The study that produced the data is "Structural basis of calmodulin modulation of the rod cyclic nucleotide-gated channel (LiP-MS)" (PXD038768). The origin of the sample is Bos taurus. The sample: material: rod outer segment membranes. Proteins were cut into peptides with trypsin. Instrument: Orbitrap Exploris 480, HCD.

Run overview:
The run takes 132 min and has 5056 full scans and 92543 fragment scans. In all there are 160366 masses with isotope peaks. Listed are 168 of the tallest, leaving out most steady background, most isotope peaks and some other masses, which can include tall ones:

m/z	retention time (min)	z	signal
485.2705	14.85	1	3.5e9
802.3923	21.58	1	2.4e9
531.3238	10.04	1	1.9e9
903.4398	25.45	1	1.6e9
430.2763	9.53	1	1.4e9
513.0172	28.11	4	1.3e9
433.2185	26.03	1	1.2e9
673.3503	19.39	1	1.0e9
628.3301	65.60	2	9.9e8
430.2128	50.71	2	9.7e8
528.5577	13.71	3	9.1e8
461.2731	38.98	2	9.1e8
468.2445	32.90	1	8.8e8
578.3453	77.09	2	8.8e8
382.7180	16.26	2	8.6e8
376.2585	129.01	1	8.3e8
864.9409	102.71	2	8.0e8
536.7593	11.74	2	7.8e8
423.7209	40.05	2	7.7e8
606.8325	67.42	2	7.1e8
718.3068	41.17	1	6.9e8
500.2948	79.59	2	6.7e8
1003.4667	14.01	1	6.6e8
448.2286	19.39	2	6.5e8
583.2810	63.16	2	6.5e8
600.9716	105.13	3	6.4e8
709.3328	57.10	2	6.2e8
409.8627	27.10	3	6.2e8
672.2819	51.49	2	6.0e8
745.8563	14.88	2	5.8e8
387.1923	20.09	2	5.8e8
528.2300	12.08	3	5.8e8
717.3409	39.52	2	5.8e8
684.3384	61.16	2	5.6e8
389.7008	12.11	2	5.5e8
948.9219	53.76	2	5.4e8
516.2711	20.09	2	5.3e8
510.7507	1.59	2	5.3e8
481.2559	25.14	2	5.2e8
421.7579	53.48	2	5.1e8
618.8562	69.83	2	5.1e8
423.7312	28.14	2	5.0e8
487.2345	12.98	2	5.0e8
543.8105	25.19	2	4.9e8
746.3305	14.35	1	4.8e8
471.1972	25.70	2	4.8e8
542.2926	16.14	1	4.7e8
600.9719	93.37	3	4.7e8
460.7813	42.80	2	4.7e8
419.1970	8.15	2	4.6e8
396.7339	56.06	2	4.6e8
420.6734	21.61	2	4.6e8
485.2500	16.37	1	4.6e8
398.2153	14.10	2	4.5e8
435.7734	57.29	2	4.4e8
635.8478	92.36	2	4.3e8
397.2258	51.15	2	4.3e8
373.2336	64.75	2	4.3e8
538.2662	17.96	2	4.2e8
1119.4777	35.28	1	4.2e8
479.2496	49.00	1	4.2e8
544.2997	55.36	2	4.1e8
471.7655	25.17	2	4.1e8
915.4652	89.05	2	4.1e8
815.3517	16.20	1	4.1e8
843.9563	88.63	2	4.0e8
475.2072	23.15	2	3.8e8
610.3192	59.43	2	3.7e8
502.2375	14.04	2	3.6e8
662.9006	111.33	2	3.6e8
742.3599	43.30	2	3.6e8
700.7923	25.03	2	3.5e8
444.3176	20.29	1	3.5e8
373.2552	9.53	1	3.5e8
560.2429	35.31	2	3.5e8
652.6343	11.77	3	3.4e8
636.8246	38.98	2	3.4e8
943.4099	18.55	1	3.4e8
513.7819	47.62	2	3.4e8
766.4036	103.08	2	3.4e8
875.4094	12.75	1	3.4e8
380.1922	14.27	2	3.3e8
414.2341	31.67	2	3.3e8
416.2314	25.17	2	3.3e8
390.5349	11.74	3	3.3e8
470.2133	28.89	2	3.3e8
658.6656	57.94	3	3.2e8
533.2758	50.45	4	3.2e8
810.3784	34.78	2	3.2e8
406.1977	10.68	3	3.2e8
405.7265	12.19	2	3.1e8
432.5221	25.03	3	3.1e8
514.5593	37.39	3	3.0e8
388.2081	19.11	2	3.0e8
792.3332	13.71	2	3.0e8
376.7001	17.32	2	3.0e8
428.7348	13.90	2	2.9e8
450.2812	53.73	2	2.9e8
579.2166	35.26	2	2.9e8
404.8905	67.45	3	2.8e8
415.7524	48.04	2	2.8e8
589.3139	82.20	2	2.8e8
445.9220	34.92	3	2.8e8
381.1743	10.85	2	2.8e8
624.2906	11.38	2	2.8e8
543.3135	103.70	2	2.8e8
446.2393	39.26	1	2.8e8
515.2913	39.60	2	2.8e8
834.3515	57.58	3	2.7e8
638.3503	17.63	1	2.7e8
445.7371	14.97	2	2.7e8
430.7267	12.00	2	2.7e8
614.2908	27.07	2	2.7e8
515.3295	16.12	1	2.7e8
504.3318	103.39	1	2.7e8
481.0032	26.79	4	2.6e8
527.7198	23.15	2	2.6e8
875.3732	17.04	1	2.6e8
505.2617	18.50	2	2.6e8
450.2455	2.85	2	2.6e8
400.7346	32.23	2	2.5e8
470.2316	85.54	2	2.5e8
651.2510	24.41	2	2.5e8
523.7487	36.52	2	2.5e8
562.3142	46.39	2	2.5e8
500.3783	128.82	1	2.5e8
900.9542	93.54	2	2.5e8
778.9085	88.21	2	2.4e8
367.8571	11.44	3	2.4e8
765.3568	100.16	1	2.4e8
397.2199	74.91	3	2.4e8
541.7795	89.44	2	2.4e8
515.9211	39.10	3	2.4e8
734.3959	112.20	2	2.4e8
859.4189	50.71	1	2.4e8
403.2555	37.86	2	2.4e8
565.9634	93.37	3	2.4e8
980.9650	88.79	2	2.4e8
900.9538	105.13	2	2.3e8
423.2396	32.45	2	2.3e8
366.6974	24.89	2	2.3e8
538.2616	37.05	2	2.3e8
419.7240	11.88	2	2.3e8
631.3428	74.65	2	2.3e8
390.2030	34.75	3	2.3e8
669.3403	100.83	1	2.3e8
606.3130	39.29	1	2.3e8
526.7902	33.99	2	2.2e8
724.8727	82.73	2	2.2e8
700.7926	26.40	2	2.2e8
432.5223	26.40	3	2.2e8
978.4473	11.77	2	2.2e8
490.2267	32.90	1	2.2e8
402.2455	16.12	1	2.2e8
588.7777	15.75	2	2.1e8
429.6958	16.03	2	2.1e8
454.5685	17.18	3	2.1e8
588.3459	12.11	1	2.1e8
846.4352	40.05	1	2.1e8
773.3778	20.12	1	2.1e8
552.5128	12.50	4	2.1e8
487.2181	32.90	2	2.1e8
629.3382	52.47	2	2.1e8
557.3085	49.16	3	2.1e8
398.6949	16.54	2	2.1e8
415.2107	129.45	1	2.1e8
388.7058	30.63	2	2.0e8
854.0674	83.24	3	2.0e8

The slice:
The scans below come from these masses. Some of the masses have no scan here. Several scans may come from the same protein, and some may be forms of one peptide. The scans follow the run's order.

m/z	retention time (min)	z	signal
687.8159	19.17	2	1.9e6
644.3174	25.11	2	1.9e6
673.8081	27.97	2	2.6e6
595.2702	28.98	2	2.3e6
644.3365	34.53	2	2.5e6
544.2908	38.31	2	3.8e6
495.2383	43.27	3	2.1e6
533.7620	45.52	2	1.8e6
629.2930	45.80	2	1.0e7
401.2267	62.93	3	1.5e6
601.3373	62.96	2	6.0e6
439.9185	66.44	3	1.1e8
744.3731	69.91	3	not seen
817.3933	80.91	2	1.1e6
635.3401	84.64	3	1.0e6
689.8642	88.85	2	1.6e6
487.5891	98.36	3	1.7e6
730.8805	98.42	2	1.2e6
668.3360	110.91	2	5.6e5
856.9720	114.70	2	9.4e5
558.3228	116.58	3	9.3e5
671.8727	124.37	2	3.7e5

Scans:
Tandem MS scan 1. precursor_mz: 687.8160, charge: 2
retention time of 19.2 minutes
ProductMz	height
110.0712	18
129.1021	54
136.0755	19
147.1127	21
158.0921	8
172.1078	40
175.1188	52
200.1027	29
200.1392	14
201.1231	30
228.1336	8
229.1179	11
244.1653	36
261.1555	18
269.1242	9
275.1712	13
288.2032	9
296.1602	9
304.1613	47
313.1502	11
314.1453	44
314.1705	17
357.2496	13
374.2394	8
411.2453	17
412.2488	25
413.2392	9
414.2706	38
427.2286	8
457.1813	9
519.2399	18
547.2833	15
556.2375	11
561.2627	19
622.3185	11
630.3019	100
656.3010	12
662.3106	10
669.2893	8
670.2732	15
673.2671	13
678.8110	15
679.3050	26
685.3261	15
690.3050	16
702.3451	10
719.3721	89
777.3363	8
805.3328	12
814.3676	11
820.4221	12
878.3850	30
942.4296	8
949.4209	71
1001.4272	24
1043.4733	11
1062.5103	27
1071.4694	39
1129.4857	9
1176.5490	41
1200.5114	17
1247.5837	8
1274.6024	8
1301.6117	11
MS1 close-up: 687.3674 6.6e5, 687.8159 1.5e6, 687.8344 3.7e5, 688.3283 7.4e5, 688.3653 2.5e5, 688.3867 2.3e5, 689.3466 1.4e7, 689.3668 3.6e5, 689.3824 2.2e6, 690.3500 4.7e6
Top candidate: DLQGRDEAGEER, 99%
Annotated peaks: y1+ (175.1188), y2+ (304.1613), y5+ (561.2627), y6+ (690.3050), y7+ (805.3328), y11++ (630.3019), b2+ (229.1179), b6+ (685.3261), b7+ (814.3676), b9+ (942.4296), b10+ (1071.4694), b11+ (1200.5114), y1-NH3+ (158.0921), y9-NH3+ (1001.4272), y10-NH3+ (1129.4857), a2+ (201.1231), a10+ (1043.4733), precursor-H2O++ (678.8110), precursor-NH3++ (679.3050)

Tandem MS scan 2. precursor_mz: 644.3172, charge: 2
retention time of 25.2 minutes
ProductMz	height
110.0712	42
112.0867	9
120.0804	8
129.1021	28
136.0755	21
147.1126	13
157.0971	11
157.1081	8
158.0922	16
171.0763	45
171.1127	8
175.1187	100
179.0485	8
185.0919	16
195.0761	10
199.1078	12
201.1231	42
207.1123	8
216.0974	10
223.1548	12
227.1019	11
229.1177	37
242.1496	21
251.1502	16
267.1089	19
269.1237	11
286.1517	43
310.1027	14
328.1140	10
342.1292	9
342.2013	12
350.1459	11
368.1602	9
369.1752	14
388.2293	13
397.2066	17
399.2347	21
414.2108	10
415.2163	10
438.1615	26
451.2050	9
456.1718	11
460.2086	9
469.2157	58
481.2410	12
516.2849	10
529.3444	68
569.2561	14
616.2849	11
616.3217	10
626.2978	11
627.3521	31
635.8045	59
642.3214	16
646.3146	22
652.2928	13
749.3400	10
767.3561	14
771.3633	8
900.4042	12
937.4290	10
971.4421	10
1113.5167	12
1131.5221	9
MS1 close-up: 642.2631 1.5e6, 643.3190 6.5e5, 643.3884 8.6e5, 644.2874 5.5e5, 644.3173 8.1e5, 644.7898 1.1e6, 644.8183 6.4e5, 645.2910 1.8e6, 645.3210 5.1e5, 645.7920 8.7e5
Top candidate: REQLDEEAAAR, 99%
Annotated peaks: y1+ (175.1187), y4+ (388.2293), y6+ (646.3146), y10+ (1131.5221), b2+ (286.1517), b3+ (414.2108), b5+ (642.3214), b6+ (771.3633), b7+ (900.4042), b8+ (971.4421), b10+ (1113.5167), y1-H2O+ (157.1081), y1-NH3+ (158.0922), b2-NH3+ (269.1237), precursor-NH3++ (635.8045), immonium R-NH3 (112.0867)

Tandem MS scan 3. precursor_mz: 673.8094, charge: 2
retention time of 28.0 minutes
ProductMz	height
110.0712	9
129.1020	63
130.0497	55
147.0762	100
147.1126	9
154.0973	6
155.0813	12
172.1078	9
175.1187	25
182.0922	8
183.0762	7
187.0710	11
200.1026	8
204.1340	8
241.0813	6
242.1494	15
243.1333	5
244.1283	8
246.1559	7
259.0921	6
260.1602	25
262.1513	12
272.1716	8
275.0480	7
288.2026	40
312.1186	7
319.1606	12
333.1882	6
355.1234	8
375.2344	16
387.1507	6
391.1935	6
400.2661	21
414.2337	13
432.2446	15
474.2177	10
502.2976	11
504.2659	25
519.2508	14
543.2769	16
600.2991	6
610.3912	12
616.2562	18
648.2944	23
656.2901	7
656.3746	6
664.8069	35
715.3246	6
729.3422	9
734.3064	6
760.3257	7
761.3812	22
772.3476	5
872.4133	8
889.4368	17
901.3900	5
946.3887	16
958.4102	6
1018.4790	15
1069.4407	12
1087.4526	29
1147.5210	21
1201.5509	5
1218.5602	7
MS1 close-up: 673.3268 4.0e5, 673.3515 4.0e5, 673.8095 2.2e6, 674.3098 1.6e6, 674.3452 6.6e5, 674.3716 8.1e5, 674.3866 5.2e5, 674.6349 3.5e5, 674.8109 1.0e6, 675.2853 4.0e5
Top candidate: QAEEQLEQESR, 90%
Annotated peaks: y1+ (175.1187), y2+ (262.1513), y3+ (391.1935), y4+ (519.2508), y5+ (648.2944), y6+ (761.3812), y7+ (889.4368), y8+ (1018.4790), y9+ (1147.5210), y10+ (1218.5602), b2+ (200.1026), y7-NH3+ (872.4133), b2-H2O+ (182.0922), b2-NH3+ (183.0762), b3-NH3+ (312.1186), a2+ (172.1078), precursor-H2O++ (664.8069), int(EEQ) (387.1507)

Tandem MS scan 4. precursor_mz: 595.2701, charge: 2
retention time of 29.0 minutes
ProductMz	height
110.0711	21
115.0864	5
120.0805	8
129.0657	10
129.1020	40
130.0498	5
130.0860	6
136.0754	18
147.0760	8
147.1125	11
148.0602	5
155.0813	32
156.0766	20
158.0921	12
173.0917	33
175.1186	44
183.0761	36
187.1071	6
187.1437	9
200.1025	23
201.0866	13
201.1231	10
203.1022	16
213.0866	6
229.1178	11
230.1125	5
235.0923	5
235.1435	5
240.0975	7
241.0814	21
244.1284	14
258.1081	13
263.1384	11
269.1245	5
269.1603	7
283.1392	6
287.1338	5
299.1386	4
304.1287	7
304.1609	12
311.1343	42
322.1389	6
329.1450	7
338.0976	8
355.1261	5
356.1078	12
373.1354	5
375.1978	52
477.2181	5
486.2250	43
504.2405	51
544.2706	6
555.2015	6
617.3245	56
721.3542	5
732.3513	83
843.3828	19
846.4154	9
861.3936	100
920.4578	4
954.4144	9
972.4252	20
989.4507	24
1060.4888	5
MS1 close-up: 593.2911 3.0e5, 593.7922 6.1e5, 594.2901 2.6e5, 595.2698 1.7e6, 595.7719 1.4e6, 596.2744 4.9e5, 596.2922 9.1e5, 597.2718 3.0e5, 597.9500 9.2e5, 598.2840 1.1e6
Top candidate: EAQEDLEAER, 99%
Annotated peaks: y1+ (175.1186), y2+ (304.1609), y3+ (375.1978), y4+ (504.2405), y5+ (617.3245), y6+ (732.3513), y7+ (861.3936), y8+ (989.4507), y9+ (1060.4888), b2+ (201.0866), b3+ (329.1450), y1-NH3+ (158.0921), y2-NH3+ (287.1338), y4-H2O+ (486.2250), y7-H2O+ (843.3828), y8-NH3+ (972.4252), b2-H2O+ (183.0761), b3-H2O+ (311.1343), b5-H2O+ (555.2015), a2+ (173.0917), int(AQ) (200.1025), int(DL-CO) (201.1231), int(DL) (229.1178), int(QE-CO) (230.1125), int(QE-H2O) (240.0975), int(QE) (258.1081), int(QED-H2O) (355.1261), int(QED) (373.1354)

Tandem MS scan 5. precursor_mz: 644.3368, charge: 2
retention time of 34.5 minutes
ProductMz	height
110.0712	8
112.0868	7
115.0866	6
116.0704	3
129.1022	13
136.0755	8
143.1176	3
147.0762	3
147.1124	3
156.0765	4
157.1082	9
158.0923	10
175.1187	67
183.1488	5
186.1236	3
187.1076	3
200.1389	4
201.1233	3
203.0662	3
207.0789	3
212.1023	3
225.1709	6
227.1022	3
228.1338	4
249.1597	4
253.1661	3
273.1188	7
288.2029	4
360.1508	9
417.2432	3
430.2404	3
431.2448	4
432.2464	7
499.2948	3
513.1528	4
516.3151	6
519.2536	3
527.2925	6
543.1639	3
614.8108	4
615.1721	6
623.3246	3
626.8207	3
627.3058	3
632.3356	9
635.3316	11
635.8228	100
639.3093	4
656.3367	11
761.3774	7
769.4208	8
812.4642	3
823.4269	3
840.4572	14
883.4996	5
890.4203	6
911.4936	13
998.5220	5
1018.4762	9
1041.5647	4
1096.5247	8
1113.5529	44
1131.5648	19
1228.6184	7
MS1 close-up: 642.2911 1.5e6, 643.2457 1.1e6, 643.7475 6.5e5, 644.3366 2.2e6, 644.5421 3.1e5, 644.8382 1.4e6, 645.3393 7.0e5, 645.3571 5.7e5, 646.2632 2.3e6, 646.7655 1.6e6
Top candidate: RLQEELAASDR, 99%
Annotated peaks: y1+ (175.1187), y5+ (519.2536), y6+ (632.3356), y7+ (761.3774), y8+ (890.4203), y9+ (1018.4762), y10+ (1131.5648), b4+ (527.2925), b5+ (656.3367), b6+ (769.4208), b7+ (840.4572), b8+ (911.4936), b9+ (998.5220), b10+ (1113.5529), y1-H2O+ (157.1082), y1-NH3+ (158.0923), y2-NH3+ (273.1188), y3-NH3+ (360.1508), b2-NH3+ (253.1661), b5-NH3+ (639.3093), b7-NH3+ (823.4269), b10-NH3+ (1096.5247), a4+ (499.2948), a7+ (812.4642), a8+ (883.4996), precursor-H2O++ (635.3316), precursor-NH3++ (635.8228), int(SD) (203.0662), immonium R-NH3 (112.0868)

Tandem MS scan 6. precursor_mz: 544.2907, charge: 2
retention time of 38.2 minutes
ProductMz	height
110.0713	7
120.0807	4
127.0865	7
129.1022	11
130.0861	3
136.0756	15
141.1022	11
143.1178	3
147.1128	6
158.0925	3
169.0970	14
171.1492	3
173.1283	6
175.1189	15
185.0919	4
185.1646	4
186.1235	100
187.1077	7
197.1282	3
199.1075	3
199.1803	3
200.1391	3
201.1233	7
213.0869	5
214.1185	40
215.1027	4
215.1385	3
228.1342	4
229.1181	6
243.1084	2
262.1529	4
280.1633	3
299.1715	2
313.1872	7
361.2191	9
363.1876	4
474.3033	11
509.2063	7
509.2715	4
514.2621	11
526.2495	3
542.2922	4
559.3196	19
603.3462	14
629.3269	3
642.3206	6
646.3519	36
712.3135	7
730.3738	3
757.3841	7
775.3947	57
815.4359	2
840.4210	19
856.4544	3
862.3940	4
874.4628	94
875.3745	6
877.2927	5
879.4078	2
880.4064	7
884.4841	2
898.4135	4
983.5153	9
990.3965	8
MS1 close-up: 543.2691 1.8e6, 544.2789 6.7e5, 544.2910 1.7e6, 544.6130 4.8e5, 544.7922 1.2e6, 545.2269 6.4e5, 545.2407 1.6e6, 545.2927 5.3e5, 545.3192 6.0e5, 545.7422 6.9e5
Top candidate: NVVESPTSVR, 99%
Annotated peaks: y1+ (175.1189), y3+ (361.2191), y5+ (559.3196), y5++ (280.1633), y6+ (646.3519), y7+ (775.3947), y8+ (874.4628), b2+ (214.1185), b3+ (313.1872), y1-NH3+ (158.0925), y5-NH3+ (542.2922), y6-NH3+ (629.3269), y7-H2O+ (757.3841), y8-H2O+ (856.4544), a2+ (186.1235), int(SV-H2O) (169.0970), int(SP) (185.0919), int(SV) (187.1077), int(PT) (199.1075), int(VE-CO) (201.1233), int(VE) (229.1181)

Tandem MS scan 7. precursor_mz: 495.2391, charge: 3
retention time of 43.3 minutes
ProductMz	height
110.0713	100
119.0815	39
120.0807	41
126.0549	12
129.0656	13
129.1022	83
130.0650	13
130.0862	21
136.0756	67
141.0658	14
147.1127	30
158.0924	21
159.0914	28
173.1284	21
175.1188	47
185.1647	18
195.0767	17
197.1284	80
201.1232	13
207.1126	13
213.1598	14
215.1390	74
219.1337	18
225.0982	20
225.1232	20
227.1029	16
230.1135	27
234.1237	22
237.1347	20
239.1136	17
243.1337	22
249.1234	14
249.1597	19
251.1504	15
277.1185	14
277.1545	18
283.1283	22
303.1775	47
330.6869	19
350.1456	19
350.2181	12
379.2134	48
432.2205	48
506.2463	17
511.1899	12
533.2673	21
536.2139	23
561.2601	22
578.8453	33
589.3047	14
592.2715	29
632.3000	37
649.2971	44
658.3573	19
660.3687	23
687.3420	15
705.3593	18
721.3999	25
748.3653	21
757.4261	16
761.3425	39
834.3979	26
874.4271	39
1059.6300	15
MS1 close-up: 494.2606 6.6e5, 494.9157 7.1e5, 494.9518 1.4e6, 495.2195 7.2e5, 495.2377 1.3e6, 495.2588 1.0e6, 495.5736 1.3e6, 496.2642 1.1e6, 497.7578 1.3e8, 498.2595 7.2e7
Top candidate: ELETHLEAEEGAR, 99%
Annotated peaks: y1+ (175.1188), y3+ (303.1775), y4+ (432.2205), y5+ (561.2601), y6+ (632.3000), y7+ (761.3425), y8+ (874.4271), y9++ (506.2463), b2+ (243.1337), y1-NH3+ (158.0924), b2-H2O+ (225.1232), b5-H2O+ (592.2715), b6-H2O+ (705.3593), b7-H2O+ (834.3979), a2+ (215.1390), immonium H (110.0713)

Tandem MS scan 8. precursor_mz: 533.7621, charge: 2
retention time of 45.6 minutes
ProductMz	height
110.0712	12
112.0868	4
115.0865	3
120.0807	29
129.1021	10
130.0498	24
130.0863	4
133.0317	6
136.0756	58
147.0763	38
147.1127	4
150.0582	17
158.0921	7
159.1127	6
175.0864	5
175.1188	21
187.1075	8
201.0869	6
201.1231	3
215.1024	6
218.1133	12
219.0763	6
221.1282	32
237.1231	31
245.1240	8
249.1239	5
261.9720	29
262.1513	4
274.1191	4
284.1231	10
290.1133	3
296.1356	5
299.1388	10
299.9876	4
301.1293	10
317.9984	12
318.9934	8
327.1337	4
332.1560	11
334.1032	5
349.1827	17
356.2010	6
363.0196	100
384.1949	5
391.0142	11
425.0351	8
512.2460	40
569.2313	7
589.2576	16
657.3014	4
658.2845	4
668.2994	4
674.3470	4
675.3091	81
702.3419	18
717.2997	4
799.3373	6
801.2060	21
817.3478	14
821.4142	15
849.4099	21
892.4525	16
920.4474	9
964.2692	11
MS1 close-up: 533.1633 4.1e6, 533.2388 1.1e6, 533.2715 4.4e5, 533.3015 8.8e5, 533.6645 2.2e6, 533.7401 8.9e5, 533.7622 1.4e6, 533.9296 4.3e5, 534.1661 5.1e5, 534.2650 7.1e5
Top candidate: SSREEIFAQ, 99%
Annotated peaks: y1+ (147.0763), y2+ (218.1133), y7+ (892.4525), b5+ (589.2576), b6+ (702.3419), b7+ (849.4099), b8+ (920.4474), y1-NH3+ (130.0498), y2-NH3+ (201.0869), a6+ (674.3470), a7+ (821.4142), immonium R-NH3 (112.0868), immonium F (120.0807)

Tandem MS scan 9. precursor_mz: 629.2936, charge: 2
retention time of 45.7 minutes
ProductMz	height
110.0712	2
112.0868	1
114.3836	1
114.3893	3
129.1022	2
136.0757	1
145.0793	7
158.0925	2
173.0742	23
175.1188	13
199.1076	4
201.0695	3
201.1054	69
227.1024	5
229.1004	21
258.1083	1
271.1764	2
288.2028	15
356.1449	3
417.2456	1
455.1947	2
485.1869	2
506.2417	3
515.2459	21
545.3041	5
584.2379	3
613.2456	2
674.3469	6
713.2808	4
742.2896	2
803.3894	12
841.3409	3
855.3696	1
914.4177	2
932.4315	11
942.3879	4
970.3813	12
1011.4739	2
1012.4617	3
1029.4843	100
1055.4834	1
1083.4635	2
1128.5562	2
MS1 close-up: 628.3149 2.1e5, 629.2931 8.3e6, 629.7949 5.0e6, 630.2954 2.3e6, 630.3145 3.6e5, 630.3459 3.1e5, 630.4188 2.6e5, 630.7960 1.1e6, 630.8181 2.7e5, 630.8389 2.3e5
Top candidate: LSDM(ox)YSQELR, 55%
Annotated peaks: y1+ (175.1188), y2+ (288.2028), y3+ (417.2456), y4+ (545.3041), b6+ (713.2808), b7+ (841.3409), b8+ (970.3813), b9+ (1083.4635), y1-NH3+ (158.0925), y2-NH3+ (271.1764), a8+ (942.3879), immonium R-NH3 (112.0868), immonium Y (136.0757)

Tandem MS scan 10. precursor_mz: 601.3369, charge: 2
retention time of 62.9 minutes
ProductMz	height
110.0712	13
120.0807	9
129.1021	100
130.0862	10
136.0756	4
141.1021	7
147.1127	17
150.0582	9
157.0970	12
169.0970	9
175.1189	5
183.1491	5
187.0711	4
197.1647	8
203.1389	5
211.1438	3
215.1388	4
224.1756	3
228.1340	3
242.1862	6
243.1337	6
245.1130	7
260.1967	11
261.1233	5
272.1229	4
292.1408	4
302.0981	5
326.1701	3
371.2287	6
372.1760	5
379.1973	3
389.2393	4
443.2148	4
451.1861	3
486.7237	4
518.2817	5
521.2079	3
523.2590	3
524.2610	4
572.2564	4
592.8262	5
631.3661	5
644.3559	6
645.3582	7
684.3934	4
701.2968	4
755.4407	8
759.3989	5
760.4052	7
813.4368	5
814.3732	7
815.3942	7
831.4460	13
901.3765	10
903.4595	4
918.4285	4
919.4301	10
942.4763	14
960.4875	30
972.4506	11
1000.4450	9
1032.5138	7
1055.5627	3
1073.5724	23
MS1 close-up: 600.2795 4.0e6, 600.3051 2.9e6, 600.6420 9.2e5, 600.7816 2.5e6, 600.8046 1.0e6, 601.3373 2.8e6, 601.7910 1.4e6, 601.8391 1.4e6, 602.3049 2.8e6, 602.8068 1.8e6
Top candidate: KLEAELEELK, 99%
Annotated peaks: y1+ (147.1127), y2+ (260.1967), y3+ (389.2393), y4+ (518.2817), y5+ (631.3661), y6+ (760.4052), y7+ (831.4460), y8+ (960.4875), y9+ (1073.5724), b2+ (242.1862), b3+ (371.2287), b6+ (684.3934), b7+ (813.4368), b8+ (942.4763), b9+ (1055.5627), y1-H2O+ (129.1021), y1-NH3+ (130.0862), b2-H2O+ (224.1756), precursor-NH3++ (592.8262), int(ELE) (372.1760), int(LEAE) (443.2148)

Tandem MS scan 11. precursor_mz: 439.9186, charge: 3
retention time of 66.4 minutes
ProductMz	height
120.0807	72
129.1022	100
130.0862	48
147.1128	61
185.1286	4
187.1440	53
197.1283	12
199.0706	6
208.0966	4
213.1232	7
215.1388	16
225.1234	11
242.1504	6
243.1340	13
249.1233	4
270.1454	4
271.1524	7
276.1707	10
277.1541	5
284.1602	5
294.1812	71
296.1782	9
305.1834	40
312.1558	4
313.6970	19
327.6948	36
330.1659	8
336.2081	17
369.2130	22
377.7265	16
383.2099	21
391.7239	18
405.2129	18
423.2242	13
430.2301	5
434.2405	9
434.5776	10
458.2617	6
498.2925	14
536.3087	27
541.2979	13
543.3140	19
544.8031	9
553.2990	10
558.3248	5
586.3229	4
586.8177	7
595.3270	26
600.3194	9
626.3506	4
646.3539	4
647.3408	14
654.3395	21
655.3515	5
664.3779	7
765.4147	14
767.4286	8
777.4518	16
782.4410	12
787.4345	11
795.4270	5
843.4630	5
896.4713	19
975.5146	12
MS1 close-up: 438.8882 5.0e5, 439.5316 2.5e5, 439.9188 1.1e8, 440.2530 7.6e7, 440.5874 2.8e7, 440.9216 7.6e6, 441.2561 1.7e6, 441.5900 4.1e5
Top candidate: (cam)-APLDIPVPDPVK, 35%
Annotated peaks: y1+ (147.1128), y4+ (458.2617), y6++ (327.6948), b9+ (975.5146), y1-H2O+ (129.1022), y1-NH3+ (130.0862), b6-H2O+ (646.3539), precursor-NH3+++ (434.2405), precursor-NH3+++ M+1 (434.5776)

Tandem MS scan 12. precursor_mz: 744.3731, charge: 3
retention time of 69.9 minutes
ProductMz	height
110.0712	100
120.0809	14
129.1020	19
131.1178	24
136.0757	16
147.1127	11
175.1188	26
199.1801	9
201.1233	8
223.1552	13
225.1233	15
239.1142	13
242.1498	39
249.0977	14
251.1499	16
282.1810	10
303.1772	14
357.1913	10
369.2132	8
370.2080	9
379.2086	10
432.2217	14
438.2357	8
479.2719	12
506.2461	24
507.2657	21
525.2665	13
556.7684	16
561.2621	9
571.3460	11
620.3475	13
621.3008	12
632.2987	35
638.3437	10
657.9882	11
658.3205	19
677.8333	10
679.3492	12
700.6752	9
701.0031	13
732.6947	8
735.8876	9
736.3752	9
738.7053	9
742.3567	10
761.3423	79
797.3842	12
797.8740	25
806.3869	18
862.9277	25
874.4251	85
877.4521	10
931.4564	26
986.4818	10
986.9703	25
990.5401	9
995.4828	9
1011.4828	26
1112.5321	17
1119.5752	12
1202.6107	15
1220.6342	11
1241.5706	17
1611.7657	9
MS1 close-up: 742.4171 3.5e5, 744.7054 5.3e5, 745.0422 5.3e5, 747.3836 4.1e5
Relative to scan 7, this peptide measures about 747.40 Da heavier. Recurring here: that scan's y1+, y3+, y4+, y5+, y6+, y7+, y8+ and y9++. Moved by the same mass: scan 7's b2+ to 990.5401 (b8+ here).
Top candidate: LQQHIQELETHLEAEEGAR, 99%
Annotated peaks: y1+ (175.1188), y3+ (303.1772), y4+ (432.2217), y5+ (561.2621), y6+ (632.2987), y7+ (761.3423), y8+ (874.4251), y9+ (1011.4828), y9++ (506.2461), y10+ (1112.5321), y10++ (556.7684), y11+ (1241.5706), y12++ (677.8333), y13++ (742.3567), y14+ (1611.7657), y14++ (806.3869), y15++ (862.9277), y16++ (931.4564), y17++ (995.4828), b2+ (242.1498), b3+ (370.2080), b4+ (507.2657), b5+ (620.3475), b7+ (877.4521), b8+ (990.5401), b9+ (1119.5752), b10+ (1220.6342), b11++ (679.3492), b12++ (735.8876), y14-H2O++ (797.3842), y14-NH3++ (797.8740), y17-H2O++ (986.4818), y17-NH3++ (986.9703), b2-NH3+ (225.1233), b10-H2O+ (1202.6107), a4+ (479.2719), precursor-NH3+++ (738.7053), int(HI-CO) (223.1552), int(TH) (239.1142), int(HI) (251.1499), int(QHI) (379.2086), immonium H (110.0712)

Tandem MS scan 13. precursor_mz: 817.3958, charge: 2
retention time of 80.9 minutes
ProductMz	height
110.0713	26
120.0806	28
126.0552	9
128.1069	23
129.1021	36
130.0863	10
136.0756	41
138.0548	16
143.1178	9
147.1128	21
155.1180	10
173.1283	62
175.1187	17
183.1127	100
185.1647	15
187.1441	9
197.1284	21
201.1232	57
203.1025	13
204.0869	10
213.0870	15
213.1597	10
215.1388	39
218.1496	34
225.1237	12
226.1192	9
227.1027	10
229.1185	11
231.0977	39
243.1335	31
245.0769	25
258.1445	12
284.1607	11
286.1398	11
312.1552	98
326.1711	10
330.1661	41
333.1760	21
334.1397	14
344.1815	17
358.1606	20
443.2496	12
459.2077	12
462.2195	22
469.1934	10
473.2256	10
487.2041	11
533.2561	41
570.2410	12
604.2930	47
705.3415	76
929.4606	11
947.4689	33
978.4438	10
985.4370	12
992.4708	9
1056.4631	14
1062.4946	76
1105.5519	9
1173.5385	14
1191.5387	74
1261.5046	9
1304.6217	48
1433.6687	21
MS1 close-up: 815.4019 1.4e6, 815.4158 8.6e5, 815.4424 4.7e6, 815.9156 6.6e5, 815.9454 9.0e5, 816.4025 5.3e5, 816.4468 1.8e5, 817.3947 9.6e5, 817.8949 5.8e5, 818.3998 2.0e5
Top candidate: VTELEDELTAAEDAK, 99%
Annotated peaks: y1+ (147.1128), y2+ (218.1496), y3+ (333.1760), y4+ (462.2195), y5+ (533.2561), y6+ (604.2930), y7+ (705.3415), y9+ (947.4689), y10+ (1062.4946), y11+ (1191.5387), y12+ (1304.6217), y13+ (1433.6687), b2+ (201.1232), b3+ (330.1661), b4+ (443.2496), y1-H2O+ (129.1021), y1-NH3+ (130.0863), b2-H2O+ (183.1127), b3-H2O+ (312.1552), a2+ (173.1283), int(LT-CO) (187.1441), int(LT-H2O) (197.1284), int(TE-CO) (203.1025), int(TE-H2O) (213.0870), int(LT) (215.1388), int(EL-H2O) (225.1237), int(TE) (231.0977), int(EL) (243.1335), int(ED) (245.0769), int(TEL-H2O) (326.1711), int(TEL) (344.1815), int(LED) (358.1606), int(DELT) (459.2077), int(TELE) (473.2256), int(ELED) (487.2041)

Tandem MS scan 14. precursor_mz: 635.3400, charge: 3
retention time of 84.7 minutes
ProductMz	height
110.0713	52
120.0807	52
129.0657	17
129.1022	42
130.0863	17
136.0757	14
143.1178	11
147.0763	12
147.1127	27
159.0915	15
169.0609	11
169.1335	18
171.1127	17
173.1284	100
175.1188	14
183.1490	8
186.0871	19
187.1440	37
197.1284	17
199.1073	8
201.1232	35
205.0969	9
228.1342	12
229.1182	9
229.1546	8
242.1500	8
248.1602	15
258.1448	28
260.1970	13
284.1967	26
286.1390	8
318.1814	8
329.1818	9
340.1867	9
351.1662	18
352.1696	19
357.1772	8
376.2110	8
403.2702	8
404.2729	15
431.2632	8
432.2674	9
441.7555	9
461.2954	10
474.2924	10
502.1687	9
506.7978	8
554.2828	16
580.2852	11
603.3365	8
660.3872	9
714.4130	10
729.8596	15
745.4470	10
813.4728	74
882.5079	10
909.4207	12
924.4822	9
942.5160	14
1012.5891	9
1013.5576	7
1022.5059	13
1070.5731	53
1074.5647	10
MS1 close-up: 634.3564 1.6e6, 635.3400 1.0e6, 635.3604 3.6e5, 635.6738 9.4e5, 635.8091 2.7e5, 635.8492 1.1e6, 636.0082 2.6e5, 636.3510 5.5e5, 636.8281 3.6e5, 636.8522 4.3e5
Top candidate: GQFDHPNIIHLEGVVTK, 99%
Annotated peaks: y1+ (147.1127), y2+ (248.1602), y7+ (745.4470), y8+ (882.5079), y8++ (441.7555), y12++ (660.3872), b2+ (186.0871), b8+ (909.4207), b9+ (1022.5059), b10++ (580.2852), b13++ (729.8596), y1-H2O+ (129.1022), y1-NH3+ (130.0863), b2-NH3+ (169.0609), int(EGV) (286.1390), immonium H (110.0713), immonium F (120.0807)

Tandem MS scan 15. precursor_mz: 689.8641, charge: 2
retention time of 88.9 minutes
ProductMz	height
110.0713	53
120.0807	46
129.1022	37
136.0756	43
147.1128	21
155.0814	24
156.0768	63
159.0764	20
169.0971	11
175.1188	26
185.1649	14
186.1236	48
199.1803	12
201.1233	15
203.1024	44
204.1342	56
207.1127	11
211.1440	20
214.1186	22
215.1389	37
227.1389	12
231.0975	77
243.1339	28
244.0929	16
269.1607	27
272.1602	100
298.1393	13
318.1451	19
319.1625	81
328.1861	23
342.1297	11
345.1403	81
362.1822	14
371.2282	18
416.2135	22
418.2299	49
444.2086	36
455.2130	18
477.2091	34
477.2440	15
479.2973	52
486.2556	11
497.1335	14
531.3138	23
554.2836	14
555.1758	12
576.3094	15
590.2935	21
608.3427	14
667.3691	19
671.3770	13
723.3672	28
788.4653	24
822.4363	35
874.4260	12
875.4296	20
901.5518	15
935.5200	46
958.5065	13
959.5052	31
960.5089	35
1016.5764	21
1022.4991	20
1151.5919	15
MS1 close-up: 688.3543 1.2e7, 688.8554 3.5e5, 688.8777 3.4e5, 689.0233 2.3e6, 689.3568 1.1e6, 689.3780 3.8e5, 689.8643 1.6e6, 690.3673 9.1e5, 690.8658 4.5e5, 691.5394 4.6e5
Top candidate: TENVLVDEPLIH, 99%
Annotated peaks: y1+ (156.0768), y2+ (269.1607), y4+ (479.2973), y5+ (608.3427), y6+ (723.3672), y7+ (822.4363), y8+ (935.5200), b2+ (231.0975), b3+ (345.1403), b4+ (444.2086), y9-H2O+ (1016.5764), a2+ (203.1024), a4+ (416.2135), int(LVD) (328.1861), int(DEP) (342.1297), int(DEPL) (455.2130), immonium H (110.0713)

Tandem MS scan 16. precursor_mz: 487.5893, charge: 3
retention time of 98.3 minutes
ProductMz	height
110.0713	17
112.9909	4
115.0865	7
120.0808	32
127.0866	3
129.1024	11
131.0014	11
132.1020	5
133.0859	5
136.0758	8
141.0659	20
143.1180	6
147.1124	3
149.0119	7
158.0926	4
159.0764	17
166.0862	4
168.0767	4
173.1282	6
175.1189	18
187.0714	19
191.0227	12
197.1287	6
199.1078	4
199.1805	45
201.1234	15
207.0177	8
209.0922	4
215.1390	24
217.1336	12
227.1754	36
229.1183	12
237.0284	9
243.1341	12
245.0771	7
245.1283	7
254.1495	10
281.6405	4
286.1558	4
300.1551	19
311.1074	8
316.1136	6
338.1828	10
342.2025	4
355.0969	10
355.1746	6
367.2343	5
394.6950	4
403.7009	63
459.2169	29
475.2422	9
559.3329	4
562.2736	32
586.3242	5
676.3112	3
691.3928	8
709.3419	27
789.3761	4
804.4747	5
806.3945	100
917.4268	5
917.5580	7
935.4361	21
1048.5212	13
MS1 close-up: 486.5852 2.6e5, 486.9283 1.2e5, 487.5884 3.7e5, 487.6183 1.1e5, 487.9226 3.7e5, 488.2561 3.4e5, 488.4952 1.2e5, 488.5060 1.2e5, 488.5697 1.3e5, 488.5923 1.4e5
Top candidate: ADLLLEPFSHYR, 99%
Annotated peaks: y1+ (175.1189), y2+ (338.1828), y3+ (475.2422), y4+ (562.2736), y4++ (281.6405), y5+ (709.3419), y5++ (355.1746), y6+ (806.3945), y6++ (403.7009), y7+ (935.4361), y8+ (1048.5212), b2+ (187.0714), b3+ (300.1551), y1-NH3+ (158.0926), y6-H2O++ (394.6950), y7-H2O+ (917.4268), y7-H2O++ (459.2169), a2+ (159.0764), int(LL-CO) (199.1805), int(DL-CO) (201.1234), int(LE-CO) (215.1390), int(PF-CO) (217.1336), int(LL) (227.1754), int(DL) (229.1183), int(LE) (243.1341), int(PF) (245.1283), int(DLL) (342.2025), immonium H (110.0713), immonium F (120.0808), immonium Y (136.0758)

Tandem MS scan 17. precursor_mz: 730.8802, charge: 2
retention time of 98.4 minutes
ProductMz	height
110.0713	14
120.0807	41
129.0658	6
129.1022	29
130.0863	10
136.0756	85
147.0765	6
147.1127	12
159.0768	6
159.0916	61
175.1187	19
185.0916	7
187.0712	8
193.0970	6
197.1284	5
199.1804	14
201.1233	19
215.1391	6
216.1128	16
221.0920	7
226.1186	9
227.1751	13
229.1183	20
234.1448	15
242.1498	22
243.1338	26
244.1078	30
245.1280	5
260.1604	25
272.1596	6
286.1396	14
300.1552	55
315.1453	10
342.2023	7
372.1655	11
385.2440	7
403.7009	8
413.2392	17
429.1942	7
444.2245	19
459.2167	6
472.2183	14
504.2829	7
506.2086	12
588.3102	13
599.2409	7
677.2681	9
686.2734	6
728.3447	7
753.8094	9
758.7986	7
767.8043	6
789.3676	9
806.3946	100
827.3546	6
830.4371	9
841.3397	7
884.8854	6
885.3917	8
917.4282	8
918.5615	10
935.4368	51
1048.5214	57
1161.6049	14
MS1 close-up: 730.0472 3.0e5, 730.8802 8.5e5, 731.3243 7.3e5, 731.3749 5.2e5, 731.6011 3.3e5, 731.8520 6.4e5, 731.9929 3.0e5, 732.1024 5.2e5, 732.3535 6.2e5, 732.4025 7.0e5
Same neutral mass as scan 16, in a different charge state and at about the same time. Recurring here: scan 16's b2+, b3+, y1+, y6+, y6++, y7+ and y8+.
Top candidate: ADLLLEPFSHYR, 99%
Annotated peaks: y1+ (175.1187), y6+ (806.3946), y6++ (403.7009), y7+ (935.4368), y8+ (1048.5214), y9+ (1161.6049), b2+ (187.0712), b3+ (300.1552), b4+ (413.2392), y6-NH3+ (789.3676), y7-H2O+ (917.4282), y7-H2O++ (459.2167), a2+ (159.0768), a3+ (272.1596), a4+ (385.2440), int(LL-CO) (199.1804), int(DL-CO) (201.1233), int(LE-CO) (215.1391), int(LL) (227.1751), int(DL) (229.1183), int(LE) (243.1338), int(PF) (245.1280), int(DLL) (342.2023), int(FSH) (372.1655), immonium H (110.0713), immonium F (120.0807), immonium Y (136.0756)

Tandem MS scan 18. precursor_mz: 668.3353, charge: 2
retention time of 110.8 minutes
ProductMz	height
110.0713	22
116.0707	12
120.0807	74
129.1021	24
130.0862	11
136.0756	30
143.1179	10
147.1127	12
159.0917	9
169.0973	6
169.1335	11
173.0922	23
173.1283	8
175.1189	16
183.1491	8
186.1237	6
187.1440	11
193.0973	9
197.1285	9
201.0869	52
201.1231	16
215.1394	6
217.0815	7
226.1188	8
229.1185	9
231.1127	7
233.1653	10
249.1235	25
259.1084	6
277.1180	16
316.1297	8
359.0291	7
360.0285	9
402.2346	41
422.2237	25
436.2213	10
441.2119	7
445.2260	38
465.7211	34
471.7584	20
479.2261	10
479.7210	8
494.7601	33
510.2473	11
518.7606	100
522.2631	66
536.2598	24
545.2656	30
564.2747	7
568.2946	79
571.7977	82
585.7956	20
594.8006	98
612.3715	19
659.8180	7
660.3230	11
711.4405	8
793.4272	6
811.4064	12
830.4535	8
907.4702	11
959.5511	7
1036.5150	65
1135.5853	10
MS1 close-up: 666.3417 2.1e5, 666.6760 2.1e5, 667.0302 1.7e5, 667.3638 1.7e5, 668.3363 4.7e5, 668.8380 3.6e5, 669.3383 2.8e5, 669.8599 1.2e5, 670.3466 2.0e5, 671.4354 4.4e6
Top candidate: not identified

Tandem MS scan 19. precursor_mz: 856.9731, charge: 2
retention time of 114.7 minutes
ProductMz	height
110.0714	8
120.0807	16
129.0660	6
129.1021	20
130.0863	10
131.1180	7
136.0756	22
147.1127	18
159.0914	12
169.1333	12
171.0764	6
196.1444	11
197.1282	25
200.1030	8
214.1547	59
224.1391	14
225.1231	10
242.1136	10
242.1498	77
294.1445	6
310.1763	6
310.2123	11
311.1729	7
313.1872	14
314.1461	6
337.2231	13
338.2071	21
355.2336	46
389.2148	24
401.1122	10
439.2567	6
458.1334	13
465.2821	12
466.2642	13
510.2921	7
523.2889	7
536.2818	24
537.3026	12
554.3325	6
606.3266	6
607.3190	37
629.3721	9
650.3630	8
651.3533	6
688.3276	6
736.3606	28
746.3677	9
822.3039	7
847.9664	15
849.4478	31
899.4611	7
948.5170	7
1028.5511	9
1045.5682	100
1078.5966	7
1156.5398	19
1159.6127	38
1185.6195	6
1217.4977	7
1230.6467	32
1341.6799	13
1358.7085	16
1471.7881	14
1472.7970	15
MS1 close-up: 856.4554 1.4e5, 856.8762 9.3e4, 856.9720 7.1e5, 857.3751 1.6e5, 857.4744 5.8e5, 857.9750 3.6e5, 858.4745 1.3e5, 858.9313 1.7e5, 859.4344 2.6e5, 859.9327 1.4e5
Top candidate: QLLQANPVLEAFGNAK, 99%
Annotated peaks: y1+ (147.1127), y4+ (389.2148), y5+ (536.2818), y6+ (607.3190), y7+ (736.3606), y8+ (849.4478), y9+ (948.5170), y10+ (1045.5682), y10++ (523.2889), y11+ (1159.6127), y12+ (1230.6467), y13+ (1358.7085), y14+ (1471.7881), b2+ (242.1498), b3+ (355.2336), b5+ (554.3325), y1-H2O+ (129.1021), y1-NH3+ (130.0863), y10-NH3+ (1028.5511), y13-NH3+ (1341.6799), b2-H2O+ (224.1391), b2-NH3+ (225.1231), b3-H2O+ (337.2231), b3-NH3+ (338.2071), b4-H2O+ (465.2821), b4-NH3+ (466.2642), b5-NH3+ (537.3026), b6-H2O+ (650.3630), b6-NH3+ (651.3533), a2+ (214.1547), precursor-H2O++ (847.9664), int(PV-CO) (169.1333), int(PV) (197.1282), int(QA) (200.1030), int(PVL) (310.2123), int(NPV) (311.1729), int(LQA) (313.1872), int(QAN) (314.1461), int(PVLE) (439.2567), int(PVLEA) (510.2921), immonium F (120.0807), y14+ M+1 (1472.7970)

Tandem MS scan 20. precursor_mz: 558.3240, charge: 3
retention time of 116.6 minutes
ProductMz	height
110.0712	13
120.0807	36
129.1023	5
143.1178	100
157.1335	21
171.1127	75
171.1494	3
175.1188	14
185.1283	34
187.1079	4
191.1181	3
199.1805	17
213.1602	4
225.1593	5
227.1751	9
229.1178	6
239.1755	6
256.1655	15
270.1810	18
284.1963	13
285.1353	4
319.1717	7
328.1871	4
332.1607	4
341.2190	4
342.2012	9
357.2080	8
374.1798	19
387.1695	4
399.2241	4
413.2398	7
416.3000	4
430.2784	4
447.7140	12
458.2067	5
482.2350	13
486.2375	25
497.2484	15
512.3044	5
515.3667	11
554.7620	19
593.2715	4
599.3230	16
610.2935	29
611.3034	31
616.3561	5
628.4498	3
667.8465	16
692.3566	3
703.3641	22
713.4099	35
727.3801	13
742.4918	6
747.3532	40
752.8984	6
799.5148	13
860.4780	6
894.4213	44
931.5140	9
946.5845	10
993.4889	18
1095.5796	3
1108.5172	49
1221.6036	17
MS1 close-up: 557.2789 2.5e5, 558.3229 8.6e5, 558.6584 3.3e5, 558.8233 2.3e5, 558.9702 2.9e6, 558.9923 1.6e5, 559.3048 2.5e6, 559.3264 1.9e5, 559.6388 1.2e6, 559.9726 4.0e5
Top candidate: M(ox)VS(-h2o)AVLQFGNIVLKR, 85%
Annotated peaks: y1+ (175.1188), y3+ (416.3000), y4+ (515.3667), y5+ (628.4498), y6+ (742.4918), y7+ (799.5148), y8+ (946.5845), b4+ (387.1695), b5+ (486.2375), b6+ (599.3230), b7+ (727.3801), immonium F (120.0807)

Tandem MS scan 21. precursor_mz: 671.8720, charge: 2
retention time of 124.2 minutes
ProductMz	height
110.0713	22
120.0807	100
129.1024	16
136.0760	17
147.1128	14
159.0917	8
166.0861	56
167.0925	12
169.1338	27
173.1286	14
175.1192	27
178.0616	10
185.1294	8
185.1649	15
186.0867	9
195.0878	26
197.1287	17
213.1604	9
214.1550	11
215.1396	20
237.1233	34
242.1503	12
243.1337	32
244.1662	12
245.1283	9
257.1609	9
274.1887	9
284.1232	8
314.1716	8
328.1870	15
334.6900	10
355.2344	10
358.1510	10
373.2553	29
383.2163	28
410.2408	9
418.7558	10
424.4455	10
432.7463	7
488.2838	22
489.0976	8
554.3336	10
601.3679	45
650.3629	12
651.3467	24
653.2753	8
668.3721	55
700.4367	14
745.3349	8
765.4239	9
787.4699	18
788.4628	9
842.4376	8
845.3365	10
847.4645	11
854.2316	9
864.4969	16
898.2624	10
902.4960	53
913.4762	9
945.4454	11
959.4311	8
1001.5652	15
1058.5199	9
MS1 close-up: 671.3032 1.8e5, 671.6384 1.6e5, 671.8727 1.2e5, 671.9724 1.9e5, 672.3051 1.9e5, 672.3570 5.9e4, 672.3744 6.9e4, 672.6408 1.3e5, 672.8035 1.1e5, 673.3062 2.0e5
Against scan 19, this peptide measures about 370.20 Da lighter. Recurring here: that scan's b2+, b3+ and b5+. Moved by the same mass: that scan's y6+ to 237.1233 (y2+ here).
Top candidate: QLLQANPVLEAF, 99%
Annotated peaks: y1+ (166.0861), y2+ (237.1233), b2+ (242.1503), b3+ (355.2344), b5+ (554.3336), b6+ (668.3721), b7+ (765.4239), b8+ (864.4969), y8-H2O+ (842.4376), b6-H2O+ (650.3629), b6-NH3+ (651.3467), b8-NH3+ (847.4645), a2+ (214.1550), int(LEA) (314.1716), immonium F (120.0807)

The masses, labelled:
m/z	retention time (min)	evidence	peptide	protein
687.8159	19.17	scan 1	DLQGRDEAGEER	MYH14
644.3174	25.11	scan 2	REQLDEEAAAR	MYH14
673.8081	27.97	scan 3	QAEEQLEQESR	MYH14
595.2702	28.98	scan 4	EAQEDLEAER	MYH14
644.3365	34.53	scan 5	RLQEELAASDR	MYH14
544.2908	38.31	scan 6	NVVESPTSVR	KTN1
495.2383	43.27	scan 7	ELETHLEAEEGAR	MYH14
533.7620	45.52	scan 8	SSREEIFAQ	MYH14
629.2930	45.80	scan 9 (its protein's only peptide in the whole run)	LSDM(ox)YSQELR (uncertain)	CINP, if the peptide is right (rests on one peptide)
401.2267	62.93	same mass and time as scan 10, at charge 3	KLEAELEELK	MYH14
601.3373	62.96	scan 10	KLEAELEELK	MYH14
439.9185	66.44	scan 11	(cam)-APLDIPVPDPVK (only a guess)	PSME1, if the peptide is right
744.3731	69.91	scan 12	LQQHIQELETHLEAEEGAR	MYH14
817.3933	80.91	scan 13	VTELEDELTAAEDAK	MYH14
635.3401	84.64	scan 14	GQFDHPNIIHLEGVVTK	EPHA4
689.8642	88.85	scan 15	TENVLVDEPLIH	KTN1
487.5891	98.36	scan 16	ADLLLEPFSHYR	MYH14
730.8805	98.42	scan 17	ADLLLEPFSHYR	MYH14
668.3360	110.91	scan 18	not assigned	-
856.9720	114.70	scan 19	QLLQANPVLEAFGNAK	MYH14
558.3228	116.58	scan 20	M(ox)VS(-h2o)AVLQFGNIVLKR	MYH14
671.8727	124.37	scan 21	QLLQANPVLEAF	MYH14

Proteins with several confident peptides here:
- Scans 1, 2, 3, 4, 5, 7, 8, 10, 12, 13, 16, 17, 19, 20 and 21: 14 peptides of Myosin heavy chain 14 (MYH14, F1MM57). These scans cover residues 230-245, 310-321, 361-375, 999-1017, 1173-1182, 1400-1410, 1599-1613, 1630-1641, 1672-1681, 1717-1725, 1742-1752 and 1876-1886 of its 2032 residues.
- Scans 6 and 15: 2 peptides of Kinectin 1 (KTN1, A0AAA9SFW6). These scans cover residues 103-112 and 218-229 of its 1357 residues.